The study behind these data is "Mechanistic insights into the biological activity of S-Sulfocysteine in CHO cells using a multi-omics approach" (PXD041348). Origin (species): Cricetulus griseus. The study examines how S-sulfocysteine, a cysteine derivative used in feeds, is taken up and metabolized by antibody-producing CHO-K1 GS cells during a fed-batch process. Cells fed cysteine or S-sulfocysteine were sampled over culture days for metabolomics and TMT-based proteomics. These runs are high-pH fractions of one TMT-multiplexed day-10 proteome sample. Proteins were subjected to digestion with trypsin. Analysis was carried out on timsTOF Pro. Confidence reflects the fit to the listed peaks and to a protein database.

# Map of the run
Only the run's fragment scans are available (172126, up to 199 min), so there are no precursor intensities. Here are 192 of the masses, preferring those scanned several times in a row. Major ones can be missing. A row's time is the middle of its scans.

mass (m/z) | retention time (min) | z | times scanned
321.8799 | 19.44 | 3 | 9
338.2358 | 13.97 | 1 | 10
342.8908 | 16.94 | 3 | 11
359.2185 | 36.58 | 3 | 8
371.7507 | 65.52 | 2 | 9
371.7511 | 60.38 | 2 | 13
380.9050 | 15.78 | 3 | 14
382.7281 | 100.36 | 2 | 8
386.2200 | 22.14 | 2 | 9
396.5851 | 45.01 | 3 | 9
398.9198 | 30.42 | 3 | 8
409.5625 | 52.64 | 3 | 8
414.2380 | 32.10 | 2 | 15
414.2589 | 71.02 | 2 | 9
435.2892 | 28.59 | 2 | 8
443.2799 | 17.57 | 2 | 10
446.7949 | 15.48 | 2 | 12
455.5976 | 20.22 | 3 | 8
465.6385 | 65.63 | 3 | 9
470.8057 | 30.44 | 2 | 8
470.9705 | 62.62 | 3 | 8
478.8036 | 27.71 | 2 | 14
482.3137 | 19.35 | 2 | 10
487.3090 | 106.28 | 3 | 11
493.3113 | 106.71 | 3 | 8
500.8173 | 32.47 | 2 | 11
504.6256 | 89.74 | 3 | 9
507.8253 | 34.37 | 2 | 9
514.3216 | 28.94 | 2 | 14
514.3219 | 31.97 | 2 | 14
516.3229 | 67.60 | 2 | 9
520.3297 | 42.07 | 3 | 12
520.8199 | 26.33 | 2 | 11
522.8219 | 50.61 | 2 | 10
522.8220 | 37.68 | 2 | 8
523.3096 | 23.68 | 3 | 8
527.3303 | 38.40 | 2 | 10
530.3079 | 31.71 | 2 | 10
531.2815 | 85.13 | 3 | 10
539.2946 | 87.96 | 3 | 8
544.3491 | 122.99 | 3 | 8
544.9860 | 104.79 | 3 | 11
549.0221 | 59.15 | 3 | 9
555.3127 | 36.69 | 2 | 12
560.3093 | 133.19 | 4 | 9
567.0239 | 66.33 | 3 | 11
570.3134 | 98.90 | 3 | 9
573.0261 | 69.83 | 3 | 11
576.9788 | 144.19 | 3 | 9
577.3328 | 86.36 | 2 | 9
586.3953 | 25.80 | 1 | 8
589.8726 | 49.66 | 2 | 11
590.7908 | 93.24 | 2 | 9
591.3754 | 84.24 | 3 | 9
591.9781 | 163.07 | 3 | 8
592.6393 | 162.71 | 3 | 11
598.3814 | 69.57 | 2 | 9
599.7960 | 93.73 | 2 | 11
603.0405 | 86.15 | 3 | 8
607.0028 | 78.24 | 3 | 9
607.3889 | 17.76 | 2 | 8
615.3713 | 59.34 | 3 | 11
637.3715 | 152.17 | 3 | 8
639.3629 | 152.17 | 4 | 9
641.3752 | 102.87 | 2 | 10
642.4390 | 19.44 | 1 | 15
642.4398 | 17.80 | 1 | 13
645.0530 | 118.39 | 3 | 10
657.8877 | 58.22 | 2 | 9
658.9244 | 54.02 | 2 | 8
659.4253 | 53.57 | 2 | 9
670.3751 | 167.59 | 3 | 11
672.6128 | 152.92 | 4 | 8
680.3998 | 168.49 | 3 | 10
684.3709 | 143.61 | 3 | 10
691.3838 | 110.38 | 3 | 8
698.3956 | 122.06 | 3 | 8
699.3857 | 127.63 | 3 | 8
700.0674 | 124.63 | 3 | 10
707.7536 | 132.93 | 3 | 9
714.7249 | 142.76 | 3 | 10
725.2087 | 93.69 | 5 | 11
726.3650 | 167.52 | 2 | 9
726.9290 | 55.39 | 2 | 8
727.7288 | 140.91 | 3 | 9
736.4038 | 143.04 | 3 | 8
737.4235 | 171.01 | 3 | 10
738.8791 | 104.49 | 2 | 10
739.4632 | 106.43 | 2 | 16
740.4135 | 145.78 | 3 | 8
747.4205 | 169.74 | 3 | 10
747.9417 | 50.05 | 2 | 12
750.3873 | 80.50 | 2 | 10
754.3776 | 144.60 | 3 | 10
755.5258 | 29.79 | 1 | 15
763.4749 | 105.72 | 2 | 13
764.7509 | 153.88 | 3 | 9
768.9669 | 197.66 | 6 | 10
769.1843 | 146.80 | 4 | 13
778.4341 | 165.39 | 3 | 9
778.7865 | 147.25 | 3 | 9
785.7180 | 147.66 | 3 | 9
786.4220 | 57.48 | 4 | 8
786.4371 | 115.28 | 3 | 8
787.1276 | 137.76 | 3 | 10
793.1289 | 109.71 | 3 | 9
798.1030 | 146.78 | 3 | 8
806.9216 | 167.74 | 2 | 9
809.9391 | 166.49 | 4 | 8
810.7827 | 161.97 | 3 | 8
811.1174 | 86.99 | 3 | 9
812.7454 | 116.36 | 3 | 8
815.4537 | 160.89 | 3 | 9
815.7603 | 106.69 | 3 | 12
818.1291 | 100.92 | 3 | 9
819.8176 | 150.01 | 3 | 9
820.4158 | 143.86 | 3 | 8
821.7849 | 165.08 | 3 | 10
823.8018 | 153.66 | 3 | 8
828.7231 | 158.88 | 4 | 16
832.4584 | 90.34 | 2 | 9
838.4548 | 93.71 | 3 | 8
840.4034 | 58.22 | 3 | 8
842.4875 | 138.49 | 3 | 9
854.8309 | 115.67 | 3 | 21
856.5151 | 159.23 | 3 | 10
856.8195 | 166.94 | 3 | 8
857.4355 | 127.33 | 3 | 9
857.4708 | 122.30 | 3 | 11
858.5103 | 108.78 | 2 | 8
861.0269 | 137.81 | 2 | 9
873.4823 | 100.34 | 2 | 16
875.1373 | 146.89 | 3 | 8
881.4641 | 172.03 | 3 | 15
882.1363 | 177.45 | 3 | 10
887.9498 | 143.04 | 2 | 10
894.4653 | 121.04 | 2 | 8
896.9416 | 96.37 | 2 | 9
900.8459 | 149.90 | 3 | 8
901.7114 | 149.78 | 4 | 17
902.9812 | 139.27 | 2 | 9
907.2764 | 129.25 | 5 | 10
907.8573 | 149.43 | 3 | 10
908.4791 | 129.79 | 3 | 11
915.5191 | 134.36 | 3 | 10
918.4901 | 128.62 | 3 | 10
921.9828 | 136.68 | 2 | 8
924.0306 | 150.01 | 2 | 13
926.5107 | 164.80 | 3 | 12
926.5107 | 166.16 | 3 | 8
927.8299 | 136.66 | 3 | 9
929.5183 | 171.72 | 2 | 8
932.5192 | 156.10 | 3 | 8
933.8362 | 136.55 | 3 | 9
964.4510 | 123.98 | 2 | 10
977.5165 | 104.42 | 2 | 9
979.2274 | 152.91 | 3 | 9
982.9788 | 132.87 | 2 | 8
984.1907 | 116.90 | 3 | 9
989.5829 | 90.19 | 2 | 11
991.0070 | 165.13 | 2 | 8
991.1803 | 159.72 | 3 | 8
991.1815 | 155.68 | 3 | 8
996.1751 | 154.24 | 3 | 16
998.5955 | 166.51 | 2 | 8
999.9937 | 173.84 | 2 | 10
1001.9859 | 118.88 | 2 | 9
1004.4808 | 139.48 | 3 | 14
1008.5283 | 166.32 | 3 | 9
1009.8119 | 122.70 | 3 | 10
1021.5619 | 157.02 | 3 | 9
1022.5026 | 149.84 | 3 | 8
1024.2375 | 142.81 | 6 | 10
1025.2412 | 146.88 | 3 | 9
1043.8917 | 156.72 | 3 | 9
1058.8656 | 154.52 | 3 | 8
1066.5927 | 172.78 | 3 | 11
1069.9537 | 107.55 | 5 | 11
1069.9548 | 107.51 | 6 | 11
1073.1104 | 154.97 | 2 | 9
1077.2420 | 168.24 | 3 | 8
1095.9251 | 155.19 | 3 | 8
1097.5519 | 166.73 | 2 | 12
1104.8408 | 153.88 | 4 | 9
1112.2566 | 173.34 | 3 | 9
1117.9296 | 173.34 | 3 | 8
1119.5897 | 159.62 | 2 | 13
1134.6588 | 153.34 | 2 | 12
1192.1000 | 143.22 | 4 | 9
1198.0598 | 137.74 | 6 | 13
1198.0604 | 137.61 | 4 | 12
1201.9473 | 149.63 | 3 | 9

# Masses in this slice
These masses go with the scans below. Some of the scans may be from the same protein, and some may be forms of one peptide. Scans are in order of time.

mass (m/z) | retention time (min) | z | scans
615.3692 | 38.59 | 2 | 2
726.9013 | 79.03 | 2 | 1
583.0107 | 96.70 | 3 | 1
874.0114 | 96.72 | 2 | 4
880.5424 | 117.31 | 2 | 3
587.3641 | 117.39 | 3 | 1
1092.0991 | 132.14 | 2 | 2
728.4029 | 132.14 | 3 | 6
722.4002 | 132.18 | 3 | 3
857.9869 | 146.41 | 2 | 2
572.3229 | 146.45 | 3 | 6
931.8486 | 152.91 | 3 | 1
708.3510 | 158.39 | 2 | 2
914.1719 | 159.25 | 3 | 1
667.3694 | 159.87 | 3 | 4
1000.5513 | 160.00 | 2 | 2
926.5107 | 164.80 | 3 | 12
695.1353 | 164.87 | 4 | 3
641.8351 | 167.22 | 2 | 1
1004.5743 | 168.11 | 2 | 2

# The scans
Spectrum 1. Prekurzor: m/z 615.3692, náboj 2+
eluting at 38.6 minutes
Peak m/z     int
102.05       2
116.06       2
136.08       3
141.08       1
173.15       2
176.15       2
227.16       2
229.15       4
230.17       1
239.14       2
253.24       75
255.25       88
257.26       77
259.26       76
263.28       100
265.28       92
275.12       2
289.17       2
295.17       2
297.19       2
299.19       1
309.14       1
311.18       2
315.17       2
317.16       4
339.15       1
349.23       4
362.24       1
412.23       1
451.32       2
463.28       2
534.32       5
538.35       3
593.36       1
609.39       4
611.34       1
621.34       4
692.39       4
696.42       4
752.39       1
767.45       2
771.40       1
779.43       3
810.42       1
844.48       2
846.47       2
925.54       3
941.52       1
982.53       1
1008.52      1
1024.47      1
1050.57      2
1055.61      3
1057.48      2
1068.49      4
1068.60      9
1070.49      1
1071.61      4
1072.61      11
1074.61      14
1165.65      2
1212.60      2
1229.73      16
Annotation: 362.24 -> b_1; 451.32 -> y_1; 463.28 -> b_2; 534.32 -> b_3; 538.35 -> y_2; 593.36 -> a_4; 609.39 -> y_3; 621.34 -> b_4; 692.39 -> b_5; 696.42 -> y_4; 767.45 -> y_5; 779.43 -> b_6; 1229.73 -> parent
Best hit: (+304.21)-GTASASK(+304.21), probability 80%

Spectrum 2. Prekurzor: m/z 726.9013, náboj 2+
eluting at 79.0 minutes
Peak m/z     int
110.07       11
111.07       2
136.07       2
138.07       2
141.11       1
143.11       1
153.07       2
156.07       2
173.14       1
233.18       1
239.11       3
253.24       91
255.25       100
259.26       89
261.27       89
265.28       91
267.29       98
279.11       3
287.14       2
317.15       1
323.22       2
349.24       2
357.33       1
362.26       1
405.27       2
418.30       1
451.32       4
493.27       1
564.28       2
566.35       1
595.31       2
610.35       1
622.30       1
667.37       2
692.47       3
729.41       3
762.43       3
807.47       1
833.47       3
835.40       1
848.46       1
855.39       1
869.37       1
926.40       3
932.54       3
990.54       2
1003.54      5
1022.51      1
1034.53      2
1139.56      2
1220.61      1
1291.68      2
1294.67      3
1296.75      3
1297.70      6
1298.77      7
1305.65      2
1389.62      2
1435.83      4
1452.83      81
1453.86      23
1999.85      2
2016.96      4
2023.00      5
Annotation: 451.32 -> y_1; 566.35 -> y_2; 610.35 -> b_3; 667.37 -> b_4; 729.41 -> y_3
Best hit: (+304.21)-TGFGGYDK(+304.21), probability 80%

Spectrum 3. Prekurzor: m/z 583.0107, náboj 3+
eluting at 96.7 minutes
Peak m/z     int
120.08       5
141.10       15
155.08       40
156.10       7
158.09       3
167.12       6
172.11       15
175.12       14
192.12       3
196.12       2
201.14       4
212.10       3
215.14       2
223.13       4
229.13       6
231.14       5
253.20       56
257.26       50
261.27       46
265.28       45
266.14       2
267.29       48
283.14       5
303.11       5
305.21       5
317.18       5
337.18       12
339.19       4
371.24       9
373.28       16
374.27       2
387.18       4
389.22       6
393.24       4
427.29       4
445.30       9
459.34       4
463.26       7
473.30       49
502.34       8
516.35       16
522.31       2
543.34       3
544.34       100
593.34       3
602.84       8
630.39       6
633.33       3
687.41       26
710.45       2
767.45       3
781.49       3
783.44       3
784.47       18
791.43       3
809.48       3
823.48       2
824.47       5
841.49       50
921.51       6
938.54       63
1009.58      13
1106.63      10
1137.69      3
Annotation: 155.08 -> int PG; 158.09 -> y_1-NH3; 175.12 -> y_1; 212.10 -> int GPG; 215.14 -> int LT; 283.14 -> int PGQ; 305.21 -> whole tag; 337.18 -> int AAPP; 371.24 -> y_3-H2O; 374.27 -> a_1; 445.30 -> a_2; 473.30 -> b_2; 502.34 -> y_4; 516.35 -> a_3; 544.34 -> b_3; 593.34 -> y_12-H2O²⁺; 630.39 -> y_5; 687.41 -> y_6; 781.49 -> a_6; 784.47 -> y_7; 809.48 -> b_6; 823.48 -> y_8-H2O; 824.47 -> y_8-NH3; 841.49 -> y_8; 921.51 -> y_9-NH3; 938.54 -> y_9; 1009.58 -> y_10; 1106.63 -> y_11
Best hit: (+304.21)-PAAPPAPGPGQLTLR, probability 99%

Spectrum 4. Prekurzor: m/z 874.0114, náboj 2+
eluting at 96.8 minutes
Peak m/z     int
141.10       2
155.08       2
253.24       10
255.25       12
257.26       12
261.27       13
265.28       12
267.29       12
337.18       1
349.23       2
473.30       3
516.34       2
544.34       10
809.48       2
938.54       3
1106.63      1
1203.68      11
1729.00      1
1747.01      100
The same neutral mass as scan 3, in a different charge state and at about the same time. Shared peaks include scan 3's b_2, b_3, b_6, y_9 and y_11.
Annotation: 473.30 -> b_2; 516.34 -> a_3; 544.34 -> b_3; 809.48 -> b_6; 938.54 -> y_9; 1106.63 -> y_11; 1203.68 -> y_12; 1747.01 -> parent
Best hit: (+304.21)-PAAPPAPGPGQLTLR, probability 90%

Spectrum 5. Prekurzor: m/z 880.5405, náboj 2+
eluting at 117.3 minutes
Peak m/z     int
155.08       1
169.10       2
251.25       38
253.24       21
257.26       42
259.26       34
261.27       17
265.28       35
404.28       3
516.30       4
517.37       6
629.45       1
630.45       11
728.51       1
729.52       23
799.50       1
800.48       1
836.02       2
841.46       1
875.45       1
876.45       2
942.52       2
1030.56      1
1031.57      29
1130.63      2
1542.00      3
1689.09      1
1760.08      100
Annotation: 404.28 -> b_1; 516.30 -> y_7²⁺; 517.37 -> b_2; 630.45 -> b_3; 729.52 -> b_4; 836.02 -> b_10²⁺; 942.52 -> int PGPEK(+304.21)E; 1031.57 -> y_7; 1130.63 -> y_8; 1542.00 -> b_9; 1760.08 -> parent
Best hit: (+304.21)-VLLVPGPEK(+304.21)EA, probability 99%

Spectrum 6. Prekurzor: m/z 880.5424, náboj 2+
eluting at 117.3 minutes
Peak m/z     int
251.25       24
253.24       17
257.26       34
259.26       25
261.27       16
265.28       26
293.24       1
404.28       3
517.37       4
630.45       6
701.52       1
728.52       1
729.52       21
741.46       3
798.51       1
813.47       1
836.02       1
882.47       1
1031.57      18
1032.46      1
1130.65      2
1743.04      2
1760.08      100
Same precursor as scan 5 and at about the same time. Shared peaks include scan 5's b_1, b_2, b_3, b_4, b_10²⁺, y_7 and y_8.
Annotation: 404.28 -> b_1; 517.37 -> b_2; 630.45 -> b_3; 729.52 -> b_4; 836.02 -> b_10²⁺; 1031.57 -> y_7; 1130.65 -> y_8; 1760.08 -> parent
Best hit: (+304.21)-VLLVPGPEK(+304.21)EA, probability 99%

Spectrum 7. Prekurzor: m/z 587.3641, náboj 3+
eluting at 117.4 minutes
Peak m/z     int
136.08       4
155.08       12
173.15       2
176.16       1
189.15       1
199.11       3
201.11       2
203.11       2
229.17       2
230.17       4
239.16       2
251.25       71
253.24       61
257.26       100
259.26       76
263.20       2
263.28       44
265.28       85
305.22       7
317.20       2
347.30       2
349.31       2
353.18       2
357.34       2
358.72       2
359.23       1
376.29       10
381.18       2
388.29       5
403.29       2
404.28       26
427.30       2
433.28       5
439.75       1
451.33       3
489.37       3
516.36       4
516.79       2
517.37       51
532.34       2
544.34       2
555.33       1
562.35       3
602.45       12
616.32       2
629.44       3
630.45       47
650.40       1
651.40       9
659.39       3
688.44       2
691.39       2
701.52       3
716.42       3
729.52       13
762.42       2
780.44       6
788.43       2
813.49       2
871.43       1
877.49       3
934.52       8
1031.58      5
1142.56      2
The same neutral mass as scan 6, at another charge and at about the same time. Recurring here: scan 6's b_1, b_2, b_3, b_4 and y_7.
Annotation: 376.29 -> a_1; 381.18 -> int PGPE; 404.28 -> b_1; 489.37 -> a_2; 517.37 -> b_2; 602.45 -> a_3; 630.45 -> b_3; 651.40 -> y_3; 691.39 -> int EK(+304.21)E; 701.52 -> a_4; 729.52 -> b_4; 762.42 -> y_4-H2O; 780.44 -> y_4; 877.49 -> y_5; 934.52 -> y_6; 1031.58 -> y_7
Best hit: (+304.21)-VLLVPGPEK(+304.21)EA, probability 99%

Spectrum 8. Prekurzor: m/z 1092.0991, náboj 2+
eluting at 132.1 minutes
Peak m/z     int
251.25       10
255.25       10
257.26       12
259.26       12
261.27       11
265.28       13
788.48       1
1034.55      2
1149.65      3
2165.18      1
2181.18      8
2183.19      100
Annotation: 788.48 -> b_5; 1034.55 -> b_7; 1149.65 -> y_9; 2183.19 -> parent
Best hit: (+304.21)-GVDIVMDPLGGSDTAK(+304.21), probability 60%

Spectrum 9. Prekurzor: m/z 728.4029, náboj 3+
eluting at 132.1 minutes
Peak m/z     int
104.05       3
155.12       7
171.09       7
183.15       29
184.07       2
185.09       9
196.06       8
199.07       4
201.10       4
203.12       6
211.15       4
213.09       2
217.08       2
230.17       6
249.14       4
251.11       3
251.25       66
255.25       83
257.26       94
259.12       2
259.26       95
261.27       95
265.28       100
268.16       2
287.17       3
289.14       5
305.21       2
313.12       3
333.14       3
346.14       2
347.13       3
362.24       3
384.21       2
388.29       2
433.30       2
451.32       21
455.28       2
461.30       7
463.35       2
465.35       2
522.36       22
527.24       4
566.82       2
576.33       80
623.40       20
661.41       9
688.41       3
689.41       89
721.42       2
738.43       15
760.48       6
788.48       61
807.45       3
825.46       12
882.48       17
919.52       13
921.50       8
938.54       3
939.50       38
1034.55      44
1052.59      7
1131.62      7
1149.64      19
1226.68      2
Annotation: 104.05 -> M immonium; 185.09 -> int DP-CO; 211.15 -> int PL; 213.09 -> int DP; 217.08 -> int DT; 268.16 -> int PLG; 305.21 -> whole tag; 346.14 -> int VMD; 362.24 -> b_1; 433.30 -> a_2; 451.32 -> y_1; 461.30 -> b_2; 522.36 -> y_2; 527.24 -> int PLGGSD; 566.82 -> y_9-NH3²⁺; 576.33 -> b_3; 623.40 -> y_3; 689.41 -> b_4; 738.43 -> y_4; 760.48 -> a_5; 788.48 -> b_5; 807.45 -> y_5-H2O; 825.46 -> y_5; 882.48 -> y_6; 919.52 -> b_6; 921.50 -> y_7-H2O; 939.50 -> y_7; 1034.55 -> b_7; 1052.59 -> y_8; 1149.64 -> y_9; 1226.68 -> b_9-H2O
Best hit: (+304.21)-GVDIVMDPLGGSDTAK(+304.21), probability 99%

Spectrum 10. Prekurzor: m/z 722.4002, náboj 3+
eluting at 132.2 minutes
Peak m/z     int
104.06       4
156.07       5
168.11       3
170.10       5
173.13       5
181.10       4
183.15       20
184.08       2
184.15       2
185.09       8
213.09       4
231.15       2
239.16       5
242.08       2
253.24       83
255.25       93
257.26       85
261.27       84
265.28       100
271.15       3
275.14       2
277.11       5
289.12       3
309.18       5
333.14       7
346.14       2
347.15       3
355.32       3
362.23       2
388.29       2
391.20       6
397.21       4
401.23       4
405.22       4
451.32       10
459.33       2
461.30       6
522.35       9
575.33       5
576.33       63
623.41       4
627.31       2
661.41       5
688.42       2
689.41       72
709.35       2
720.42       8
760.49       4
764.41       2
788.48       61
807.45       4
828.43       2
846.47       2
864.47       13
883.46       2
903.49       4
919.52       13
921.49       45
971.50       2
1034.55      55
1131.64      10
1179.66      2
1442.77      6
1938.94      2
Against scan 9, the neutral mass is about 18.01 Da lighter. The peaks in common include that scan's b_3, b_4, b_5, b_6, b_7, y_1, y_2 and y_3. Moved by the same mass: that scan's y_4 to 720.42, y_5 to 807.45, y_6 to 864.47, y_7 to 921.49, y_9 to 1131.64.
Annotation: 346.14 -> int VMD; 362.23 -> b_1; 451.32 -> y_1; 461.30 -> b_2; 522.35 -> y_2; 576.33 -> b_3; 623.41 -> y_3; 689.41 -> b_4; 720.42 -> y_4; 760.49 -> a_5; 788.48 -> b_5; 807.45 -> y_5; 846.47 -> y_6-H2O; 864.47 -> y_6; 903.49 -> y_7-H2O; 919.52 -> b_6; 921.49 -> y_7; 1034.55 -> b_7; 1131.64 -> y_9
Best hit: (+304.21)-GVDIVMDPLGGSD(-18.01)TAK(+304.21), probability 60%; or (+304.21)-GVDIVMDPLGGS(-18.01)DTAK(+304.21), probability 20%; or (+304.21)-GVDIVMDPLGGSDT(-18.01)AK(+304.21), probability 5%

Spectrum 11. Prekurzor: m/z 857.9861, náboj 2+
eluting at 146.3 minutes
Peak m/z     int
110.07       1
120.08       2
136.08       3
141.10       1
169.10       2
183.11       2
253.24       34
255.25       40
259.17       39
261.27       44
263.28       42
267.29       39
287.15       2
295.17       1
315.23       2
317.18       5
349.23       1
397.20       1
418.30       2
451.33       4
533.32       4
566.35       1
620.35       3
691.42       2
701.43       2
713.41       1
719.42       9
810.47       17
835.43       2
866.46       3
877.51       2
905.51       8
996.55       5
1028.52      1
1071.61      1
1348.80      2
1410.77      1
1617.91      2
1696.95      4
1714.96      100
Annotation: 120.08 -> F immonium; 418.30 -> b_1; 533.32 -> b_2; 566.35 -> y_2; 620.35 -> b_3; 691.42 -> a_4; 713.41 -> y_3; 719.42 -> b_4; 810.47 -> y_4; 877.51 -> a_5; 905.51 -> b_5; 996.55 -> y_5; 1714.96 -> parent
Best hit: (+304.21)-IDSVWPFDK(+304.21), probability 90%

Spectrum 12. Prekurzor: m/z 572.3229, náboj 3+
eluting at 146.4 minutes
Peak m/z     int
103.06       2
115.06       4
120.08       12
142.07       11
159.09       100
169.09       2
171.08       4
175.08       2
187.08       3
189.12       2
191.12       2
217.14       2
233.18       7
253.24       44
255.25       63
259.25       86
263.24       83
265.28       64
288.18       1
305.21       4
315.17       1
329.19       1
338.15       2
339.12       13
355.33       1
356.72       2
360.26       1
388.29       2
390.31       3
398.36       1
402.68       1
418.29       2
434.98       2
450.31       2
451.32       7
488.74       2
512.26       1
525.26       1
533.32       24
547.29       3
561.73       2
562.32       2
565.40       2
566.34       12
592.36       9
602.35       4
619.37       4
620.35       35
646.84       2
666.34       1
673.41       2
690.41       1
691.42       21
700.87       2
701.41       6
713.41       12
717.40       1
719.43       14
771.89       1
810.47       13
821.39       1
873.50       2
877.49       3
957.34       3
The same neutral mass as scan 11, in a different charge state and at about the same time. Shared peaks include scan 11's b_1, b_2, b_3, b_4, y_2, y_3 and y_4.
Annotation: 120.08 -> F immonium; 159.09 -> W immonium; 305.21 -> whole tag; 390.31 -> a_1; 418.29 -> b_1; 451.32 -> y_1; 533.32 -> b_2; 566.34 -> y_2; 592.36 -> a_3; 602.35 -> b_3-H2O; 620.35 -> b_3; 691.42 -> a_4; 701.41 -> b_4-H2O; 713.41 -> y_3; 719.43 -> b_4; 810.47 -> y_4
Best hit: (+304.21)-IDSVWPFDK(+304.21), probability 99%

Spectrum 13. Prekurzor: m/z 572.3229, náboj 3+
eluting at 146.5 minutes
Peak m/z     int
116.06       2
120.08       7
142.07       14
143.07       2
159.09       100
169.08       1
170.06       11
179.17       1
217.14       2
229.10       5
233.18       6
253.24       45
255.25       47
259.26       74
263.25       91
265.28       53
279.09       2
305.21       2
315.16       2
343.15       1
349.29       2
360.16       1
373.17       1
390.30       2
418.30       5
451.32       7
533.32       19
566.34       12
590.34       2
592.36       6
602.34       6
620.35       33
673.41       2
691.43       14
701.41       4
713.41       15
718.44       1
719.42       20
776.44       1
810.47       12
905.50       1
The same precursor as scan 12 and at about the same time. Recurring here: scan 12's b_1, b_2, b_3, b_4, y_1, y_2, y_3 and y_4.
Annotation: 120.08 -> F immonium; 159.09 -> W immonium; 305.21 -> whole tag; 390.30 -> a_1; 418.30 -> b_1; 451.32 -> y_1; 533.32 -> b_2; 566.34 -> y_2; 592.36 -> a_3; 602.34 -> b_3-H2O; 620.35 -> b_3; 691.43 -> a_4; 701.41 -> b_4-H2O; 713.41 -> y_3; 719.42 -> b_4; 810.47 -> y_4; 905.50 -> b_5
Best hit: (+304.21)-IDSVWPFDK(+304.21), probability 99%

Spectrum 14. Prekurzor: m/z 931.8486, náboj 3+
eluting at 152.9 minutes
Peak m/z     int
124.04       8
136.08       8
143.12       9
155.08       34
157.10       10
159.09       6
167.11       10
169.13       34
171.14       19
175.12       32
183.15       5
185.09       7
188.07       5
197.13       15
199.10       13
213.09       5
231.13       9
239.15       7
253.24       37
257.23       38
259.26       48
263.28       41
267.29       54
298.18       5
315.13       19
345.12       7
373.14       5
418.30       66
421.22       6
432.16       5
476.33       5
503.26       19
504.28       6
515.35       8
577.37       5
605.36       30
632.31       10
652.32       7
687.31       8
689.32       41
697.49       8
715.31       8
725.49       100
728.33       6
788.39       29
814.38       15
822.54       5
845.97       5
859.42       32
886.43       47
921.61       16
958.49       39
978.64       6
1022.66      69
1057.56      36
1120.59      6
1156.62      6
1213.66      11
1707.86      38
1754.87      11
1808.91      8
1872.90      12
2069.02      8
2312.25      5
Annotation: 155.08 -> int PG; 175.12 -> y_1; 197.13 -> int PV; 315.13 -> int EGAG; 418.30 -> b_1; 503.26 -> y_5; 515.35 -> b_2; 605.36 -> int PPLPVT; 689.32 -> y_7; 725.49 -> b_4; 788.39 -> y_8; 822.54 -> b_5; 859.42 -> y_9; 886.43 -> y_19²⁺; 921.61 -> b_6; 958.49 -> y_10; 1022.66 -> b_7; 1057.56 -> y_11; 1156.62 -> y_12; 1213.66 -> y_13; 1707.86 -> y_19-CH4SO; 1808.91 -> y_20-CH4SO; 1872.90 -> y_20; 2069.02 -> y_22
Best hit: (+304.21)-LPPLPVTPGM(+15.99)EGAGVVVAVGEGVGDR, probability 98%

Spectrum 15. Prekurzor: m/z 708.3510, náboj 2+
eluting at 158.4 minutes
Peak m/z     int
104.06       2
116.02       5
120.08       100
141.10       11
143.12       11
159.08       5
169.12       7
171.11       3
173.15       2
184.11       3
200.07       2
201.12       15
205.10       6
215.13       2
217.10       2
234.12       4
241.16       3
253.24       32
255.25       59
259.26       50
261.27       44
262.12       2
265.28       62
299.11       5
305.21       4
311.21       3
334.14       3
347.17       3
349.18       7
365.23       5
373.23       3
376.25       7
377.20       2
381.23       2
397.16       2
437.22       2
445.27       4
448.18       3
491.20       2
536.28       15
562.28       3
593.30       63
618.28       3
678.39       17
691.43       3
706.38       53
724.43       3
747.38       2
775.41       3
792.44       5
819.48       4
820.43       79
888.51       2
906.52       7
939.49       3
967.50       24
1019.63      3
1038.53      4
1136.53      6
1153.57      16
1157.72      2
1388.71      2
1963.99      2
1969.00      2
Annotation: 104.06 -> M immonium; 120.08 -> F immonium; 171.11 -> int GL; 305.21 -> whole tag; 334.14 -> int FAD; 376.25 -> b_1; 448.18 -> int NFAD; 536.28 -> b_2; 593.30 -> b_3; 678.39 -> a_4; 706.38 -> b_4; 792.44 -> a_5; 820.43 -> b_5; 967.50 -> b_6; 1038.53 -> b_7; 1136.53 -> b_8-NH3; 1153.57 -> b_8
Best hit: (+304.21)-AC(+57.02)GLNFADLM, probability 99%

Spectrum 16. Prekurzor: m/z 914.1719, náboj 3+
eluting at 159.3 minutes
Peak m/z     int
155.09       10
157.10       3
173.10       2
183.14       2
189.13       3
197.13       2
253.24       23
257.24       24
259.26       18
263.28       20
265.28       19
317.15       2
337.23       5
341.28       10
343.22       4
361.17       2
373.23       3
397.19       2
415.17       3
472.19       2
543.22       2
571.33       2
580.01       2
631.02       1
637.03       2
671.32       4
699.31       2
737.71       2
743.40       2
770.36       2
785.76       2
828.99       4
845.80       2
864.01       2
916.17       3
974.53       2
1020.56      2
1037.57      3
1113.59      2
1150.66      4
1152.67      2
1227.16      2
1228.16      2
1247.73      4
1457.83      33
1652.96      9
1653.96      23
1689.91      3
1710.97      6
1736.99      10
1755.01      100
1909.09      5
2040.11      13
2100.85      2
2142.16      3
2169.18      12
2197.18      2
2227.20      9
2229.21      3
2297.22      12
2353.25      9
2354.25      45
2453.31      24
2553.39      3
Annotation: 189.13 -> y_2; 197.13 -> int PV; 472.19 -> int PGMEG; 543.22 -> int PGMEGA; 1020.56 -> b_16²⁺; 1037.57 -> b_6; 1113.59 -> b_18²⁺; 1150.66 -> b_7; 1227.16 -> b_21²⁺; 1247.73 -> b_8; 1457.83 -> b_10; 1653.96 -> b_12; 1736.99 -> b_13-H2O; 1755.01 -> b_13; 1909.09 -> b_15; 2040.11 -> b_16; 2169.18 -> b_17; 2297.22 -> b_19; 2354.25 -> b_20; 2453.31 -> b_21
Best hit: (+304.21)-QGLYDRLPPLPVTPGMEGAGVVVA, probability 99%

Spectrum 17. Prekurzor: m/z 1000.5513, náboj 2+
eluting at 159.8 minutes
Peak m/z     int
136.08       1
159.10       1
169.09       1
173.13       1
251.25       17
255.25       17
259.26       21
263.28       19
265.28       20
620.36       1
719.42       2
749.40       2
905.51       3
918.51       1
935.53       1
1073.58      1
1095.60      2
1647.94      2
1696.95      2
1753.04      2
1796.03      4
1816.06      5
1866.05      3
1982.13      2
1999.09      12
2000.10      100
Compared with scan 11, the neutral mass is about 285.13 Da heavier. Recurring here: that scan's b_3, b_4 and b_5. Shifted by that mass: scan 11's y_4 to 1095.60 (y_7 here).
Annotation: 620.36 -> b_3; 719.42 -> b_4; 905.51 -> b_5; 1095.60 -> y_7; 1696.95 -> b_9; 1796.03 -> b_10; 2000.10 -> parent
Best hit: (+304.21)-IDSVWPFDK(+304.21)VAD, probability 90%

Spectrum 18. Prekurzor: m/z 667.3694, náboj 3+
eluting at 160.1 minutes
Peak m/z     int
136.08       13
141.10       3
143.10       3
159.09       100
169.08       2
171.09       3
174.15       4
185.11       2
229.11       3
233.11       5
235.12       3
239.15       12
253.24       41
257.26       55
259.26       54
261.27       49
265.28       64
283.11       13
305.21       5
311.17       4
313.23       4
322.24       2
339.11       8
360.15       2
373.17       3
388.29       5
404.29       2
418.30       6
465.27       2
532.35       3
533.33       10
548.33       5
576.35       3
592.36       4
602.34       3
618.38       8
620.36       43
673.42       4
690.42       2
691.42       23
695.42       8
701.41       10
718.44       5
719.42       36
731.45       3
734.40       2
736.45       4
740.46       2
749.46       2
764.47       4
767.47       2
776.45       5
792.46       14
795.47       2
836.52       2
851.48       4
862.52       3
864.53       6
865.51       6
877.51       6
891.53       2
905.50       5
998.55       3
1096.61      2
The same neutral mass as scan 17, in a different charge state and at about the same time. Shared peaks include that scan's b_3, b_4 and b_5.
Annotation: 159.09 -> W immonium; 305.21 -> whole tag; 360.15 -> int PFD; 418.30 -> b_1; 533.33 -> b_2; 592.36 -> a_3; 602.34 -> b_3-H2O; 620.36 -> b_3; 691.42 -> a_4; 701.41 -> b_4-H2O; 718.44 -> y_4-H2O; 719.42 -> b_4; 734.40 -> y_10²⁺; 736.45 -> y_4; 792.46 -> int PFDK(+304.21); 851.48 -> y_5; 877.51 -> a_5; 891.53 -> int PFDK(+304.21)V; 905.50 -> b_5; 998.55 -> y_6
Best hit: (+304.21)-IDSVWPFDK(+304.21)VAD, probability 99%

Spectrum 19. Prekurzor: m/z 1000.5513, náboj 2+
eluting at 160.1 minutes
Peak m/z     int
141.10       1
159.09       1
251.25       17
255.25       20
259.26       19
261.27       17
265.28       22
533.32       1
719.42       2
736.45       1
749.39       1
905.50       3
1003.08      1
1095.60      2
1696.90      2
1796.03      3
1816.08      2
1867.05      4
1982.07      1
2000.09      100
Same precursor as scan 17 and at about the same time. Recurring here: scan 17's b_4, b_5, b_10 and y_7.
Annotation: 159.09 -> W immonium; 533.32 -> b_2; 719.42 -> b_4; 736.45 -> y_4; 905.50 -> b_5; 1095.60 -> y_7; 1796.03 -> b_10; 1867.05 -> b_11; 2000.09 -> parent
Best hit: (+304.21)-IDSVWPFDK(+304.21)VAD, probability 90%

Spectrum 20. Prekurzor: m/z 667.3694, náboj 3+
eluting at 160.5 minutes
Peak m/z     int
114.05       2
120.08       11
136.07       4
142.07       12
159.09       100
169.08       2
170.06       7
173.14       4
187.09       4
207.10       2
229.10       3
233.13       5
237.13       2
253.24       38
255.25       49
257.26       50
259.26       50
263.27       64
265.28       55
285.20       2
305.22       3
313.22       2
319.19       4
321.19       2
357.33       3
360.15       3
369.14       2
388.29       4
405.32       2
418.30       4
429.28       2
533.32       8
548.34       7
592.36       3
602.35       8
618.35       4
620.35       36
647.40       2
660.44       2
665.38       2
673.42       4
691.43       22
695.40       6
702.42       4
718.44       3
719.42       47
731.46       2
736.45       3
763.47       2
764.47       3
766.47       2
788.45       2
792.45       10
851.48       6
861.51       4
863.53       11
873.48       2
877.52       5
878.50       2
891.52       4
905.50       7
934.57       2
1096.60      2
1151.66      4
The same precursor as scan 18 and at about the same time. The peaks in common include that scan's b_1, b_2, b_3, b_4, b_5, y_4 and y_5.
Annotation: 120.08 -> F immonium; 159.09 -> W immonium; 305.22 -> whole tag; 360.15 -> int PFD; 418.30 -> b_1; 533.32 -> b_2; 592.36 -> a_3; 602.35 -> b_3-H2O; 620.35 -> b_3; 647.40 -> int DK(+304.21)V; 691.43 -> a_4; 695.40 -> int FDK(+304.21); 718.44 -> y_4-H2O; 719.42 -> b_4; 736.45 -> y_4; 792.45 -> int PFDK(+304.21); 851.48 -> y_5; 891.52 -> int PFDK(+304.21)V; 905.50 -> b_5
Best hit: (+304.21)-IDSVWPFDK(+304.21)VAD, probability 99%

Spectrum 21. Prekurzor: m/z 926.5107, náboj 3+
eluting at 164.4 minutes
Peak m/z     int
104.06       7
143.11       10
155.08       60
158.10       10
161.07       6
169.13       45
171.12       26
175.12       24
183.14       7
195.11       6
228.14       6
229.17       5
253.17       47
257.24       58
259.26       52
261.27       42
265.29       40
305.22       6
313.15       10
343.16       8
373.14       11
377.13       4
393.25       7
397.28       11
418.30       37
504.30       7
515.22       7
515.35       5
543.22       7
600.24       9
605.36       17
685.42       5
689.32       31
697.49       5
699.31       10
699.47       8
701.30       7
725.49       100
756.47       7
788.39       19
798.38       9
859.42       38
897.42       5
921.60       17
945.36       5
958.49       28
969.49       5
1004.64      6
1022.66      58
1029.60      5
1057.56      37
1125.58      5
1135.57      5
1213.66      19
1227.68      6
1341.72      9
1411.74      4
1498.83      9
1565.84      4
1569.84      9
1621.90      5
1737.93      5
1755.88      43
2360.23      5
Against scan 14, this peptide measures about 16.01 Da lighter. Shared peaks include scan 14's b_7, y_1, y_7, y_8, y_9, y_10, y_11 and y_13.
Annotation: 104.06 -> M immonium; 155.08 -> int PG; 175.12 -> y_1; 195.11 -> int PP; 228.14 -> int AGV; 418.30 -> b_1; 515.35 -> b_2; 605.36 -> int PPLPVT; 689.32 -> y_7; 725.49 -> b_4; 788.39 -> y_8; 859.42 -> y_9; 921.60 -> b_6; 958.49 -> y_10; 969.49 -> y_21-H2O²⁺; 1004.64 -> b_7-H2O; 1022.66 -> b_7; 1057.56 -> y_11; 1213.66 -> y_13; 1341.72 -> y_15; 1621.90 -> b_14; 1755.88 -> y_19; 2360.23 -> y_25
Best hit: (+304.21)-LPPLPVTPGMEGAGVVVAVGEGVGDR, probability 99%
Probably co-isolated: (+304.21)-LAPITNDPTEAAAVGAVEASFK(+304.21) (3+, m/z 927.51): 685.42 -> y_3; 699.47 -> b_4; 1029.60 -> b_7; 1569.84 -> b_13

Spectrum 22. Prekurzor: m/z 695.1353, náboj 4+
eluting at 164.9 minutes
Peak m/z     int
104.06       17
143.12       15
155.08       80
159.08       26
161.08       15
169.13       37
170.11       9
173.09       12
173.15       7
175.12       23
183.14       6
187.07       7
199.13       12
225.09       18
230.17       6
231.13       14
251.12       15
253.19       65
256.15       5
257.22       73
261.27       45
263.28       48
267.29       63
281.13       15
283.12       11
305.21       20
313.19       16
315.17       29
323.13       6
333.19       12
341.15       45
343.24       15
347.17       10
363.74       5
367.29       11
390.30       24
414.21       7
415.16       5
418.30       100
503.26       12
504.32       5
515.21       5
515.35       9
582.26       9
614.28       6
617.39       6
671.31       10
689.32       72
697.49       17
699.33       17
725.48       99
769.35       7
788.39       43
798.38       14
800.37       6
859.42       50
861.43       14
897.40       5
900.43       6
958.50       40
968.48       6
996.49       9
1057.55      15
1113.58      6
Same neutral mass as scan 21, in a different charge state and at about the same time. Recurring here: scan 21's b_2, b_4, y_1, y_7, y_8, y_9, y_10 and y_11.
Annotation: 175.12 -> y_1; 347.17 -> y_3; 390.30 -> a_1; 418.30 -> b_1; 503.26 -> y_5; 504.32 -> int PPLPV; 515.35 -> b_2; 671.31 -> y_7-H2O; 689.32 -> y_7; 697.49 -> a_4; 725.48 -> b_4; 788.39 -> y_8; 859.42 -> y_9; 958.50 -> y_10; 1057.55 -> y_11
Best hit: (+304.21)-LPPLPVTPGMEGAGVVVAVGEGVGDR, probability 90%

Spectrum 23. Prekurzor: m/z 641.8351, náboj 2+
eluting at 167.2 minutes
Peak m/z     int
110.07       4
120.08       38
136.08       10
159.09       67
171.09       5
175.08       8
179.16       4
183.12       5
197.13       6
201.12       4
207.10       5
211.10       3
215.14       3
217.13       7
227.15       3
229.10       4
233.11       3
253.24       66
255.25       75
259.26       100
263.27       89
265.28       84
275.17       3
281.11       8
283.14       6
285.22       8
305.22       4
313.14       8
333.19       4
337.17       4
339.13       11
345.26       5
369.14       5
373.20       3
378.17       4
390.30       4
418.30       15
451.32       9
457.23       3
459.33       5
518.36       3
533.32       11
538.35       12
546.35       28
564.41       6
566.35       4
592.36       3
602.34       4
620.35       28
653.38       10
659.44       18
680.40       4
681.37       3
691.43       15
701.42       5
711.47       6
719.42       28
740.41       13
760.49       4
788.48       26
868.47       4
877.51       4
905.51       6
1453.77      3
Against scan 12, this peptide measures about 432.29 Da lighter. Recurring here: scan 12's b_1, b_2, b_3 and b_4. Moved by the same mass: that scan's y_4 to 378.17 (y_3 here).
Annotation: 120.08 -> F immonium; 159.09 -> W immonium; 281.11 -> y_2; 305.22 -> whole tag; 378.17 -> y_3; 390.30 -> a_1; 418.30 -> b_1; 533.32 -> b_2; 592.36 -> a_3; 602.34 -> b_3-H2O; 620.35 -> b_3; 691.43 -> a_4; 701.42 -> b_4-H2O; 719.42 -> b_4; 877.51 -> a_5; 905.51 -> b_5
Best hit: (+304.21)-IDSVWPFD, probability 70%

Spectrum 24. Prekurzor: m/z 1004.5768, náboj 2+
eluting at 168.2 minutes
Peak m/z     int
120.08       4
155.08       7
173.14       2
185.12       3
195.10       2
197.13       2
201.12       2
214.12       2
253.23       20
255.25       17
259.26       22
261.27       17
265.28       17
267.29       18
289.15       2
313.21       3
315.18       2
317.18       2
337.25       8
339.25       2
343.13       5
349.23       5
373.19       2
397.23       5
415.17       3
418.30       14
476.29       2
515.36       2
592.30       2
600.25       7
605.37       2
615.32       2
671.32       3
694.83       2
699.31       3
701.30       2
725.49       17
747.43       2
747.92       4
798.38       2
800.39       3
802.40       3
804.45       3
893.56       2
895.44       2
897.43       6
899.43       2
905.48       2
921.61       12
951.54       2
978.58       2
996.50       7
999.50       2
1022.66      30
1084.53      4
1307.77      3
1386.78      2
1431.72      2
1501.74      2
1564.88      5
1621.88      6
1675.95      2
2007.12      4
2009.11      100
Relative to scan 16, this peptide measures about 732.35 Da lighter. Moved by the same mass: that scan's b_7 to 418.30 (b_1 here), b_10 to 725.49 (b_4 here), b_12 to 921.61 (b_6 here), b_13 to 1022.66 (b_7 here), b_16 to 1307.77 (b_10 here).
Annotation: 418.30 -> b_1; 725.49 -> b_4; 921.61 -> b_6; 1022.66 -> b_7; 1307.77 -> b_10; 1564.88 -> b_13
Best hit: (+304.21)-LPPLPVTPGMEGAGVVVA, probability 90%

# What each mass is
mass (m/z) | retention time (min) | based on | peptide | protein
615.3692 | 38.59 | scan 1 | (+304.21)-GTASASK(+304.21) (uncertain) | Synaptic vesicle membrane protein VAT-1 homolog (A0A8C2LCW7), if the peptide is right
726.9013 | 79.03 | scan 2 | (+304.21)-TGFGGYDK(+304.21) (uncertain) | Synaptic vesicle membrane protein VAT-1 homolog (A0A8C2LCW7), if the peptide is right
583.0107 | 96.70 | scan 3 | (+304.21)-PAAPPAPGPGQLTLR | Synaptic vesicle membrane protein VAT-1 homolog (A0A8C2LCW7)
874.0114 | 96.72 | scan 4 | (+304.21)-PAAPPAPGPGQLTLR | Synaptic vesicle membrane protein VAT-1 homolog (A0A8C2LCW7)
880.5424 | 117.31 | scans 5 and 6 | (+304.21)-VLLVPGPEK(+304.21)EA | Synaptic vesicle membrane protein VAT-1 homolog (A0A8C2LCW7)
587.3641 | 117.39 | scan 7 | (+304.21)-VLLVPGPEK(+304.21)EA | Synaptic vesicle membrane protein VAT-1 homolog (A0A8C2LCW7)
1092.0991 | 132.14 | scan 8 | (+304.21)-GVDIVMDPLGGSDTAK(+304.21) (uncertain) | Synaptic vesicle membrane protein VAT-1 homolog (A0A8C2LCW7), if the peptide is right
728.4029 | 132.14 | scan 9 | (+304.21)-GVDIVMDPLGGSDTAK(+304.21) | Synaptic vesicle membrane protein VAT-1 homolog (A0A8C2LCW7)
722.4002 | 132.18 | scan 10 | (+304.21)-GVDIVMDPLGGSD(-18.01)TAK(+304.21) (site uncertain) | Synaptic vesicle membrane protein VAT-1 homolog (A0A8C2LCW7)
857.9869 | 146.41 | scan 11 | (+304.21)-IDSVWPFDK(+304.21) | Synaptic vesicle membrane protein VAT-1 homolog (A0A8C2LCW7)
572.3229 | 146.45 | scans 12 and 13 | (+304.21)-IDSVWPFDK(+304.21) | Synaptic vesicle membrane protein VAT-1 homolog (A0A8C2LCW7)
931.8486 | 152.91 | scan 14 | (+304.21)-LPPLPVTPGM(+15.99)EGAGVVVAVGEGVGDR | Synaptic vesicle membrane protein VAT-1 homolog (A0A8C2LCW7)
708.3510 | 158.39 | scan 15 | (+304.21)-AC(+57.02)GLNFADLM | Synaptic vesicle membrane protein VAT-1 homolog (A0A8C2LCW7)
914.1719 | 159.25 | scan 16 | (+304.21)-QGLYDRLPPLPVTPGMEGAGVVVA | Synaptic vesicle membrane protein VAT-1 homolog (A0A8C2LCW7)
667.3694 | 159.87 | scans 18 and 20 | (+304.21)-IDSVWPFDK(+304.21)VAD | Synaptic vesicle membrane protein VAT-1 homolog (A0A8C2LCW7)
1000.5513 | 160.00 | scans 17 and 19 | (+304.21)-IDSVWPFDK(+304.21)VAD | Synaptic vesicle membrane protein VAT-1 homolog (A0A8C2LCW7)
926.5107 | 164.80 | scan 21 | (+304.21)-LPPLPVTPGMEGAGVVVAVGEGVGDR | Synaptic vesicle membrane protein VAT-1 homolog (A0A8C2LCW7)
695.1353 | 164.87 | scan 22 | (+304.21)-LPPLPVTPGMEGAGVVVAVGEGVGDR | Synaptic vesicle membrane protein VAT-1 homolog (A0A8C2LCW7)
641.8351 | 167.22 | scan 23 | (+304.21)-IDSVWPFD (uncertain) | Synaptic vesicle membrane protein VAT-1 homolog (A0A8C2LCW7), if the peptide is right
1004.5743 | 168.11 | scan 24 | (+304.21)-LPPLPVTPGMEGAGVVVA | Synaptic vesicle membrane protein VAT-1 homolog (A0A8C2LCW7)

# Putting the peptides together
- Scans 3, 4, 5, 6, 7, 9, 10, 11, 12, 13, 14, 15, 16, 17, 18, 19, 20, 21, 22 and 24: 9 peptides of Synaptic vesicle membrane protein VAT-1 homolog (A0A8C2LCW7). These scans cover residues 81-95, 98-107, 110-141, 269-284, 371-382 and 396-406 of its 406 residues. Scans 1, 2, 8 and 23 may belong here too.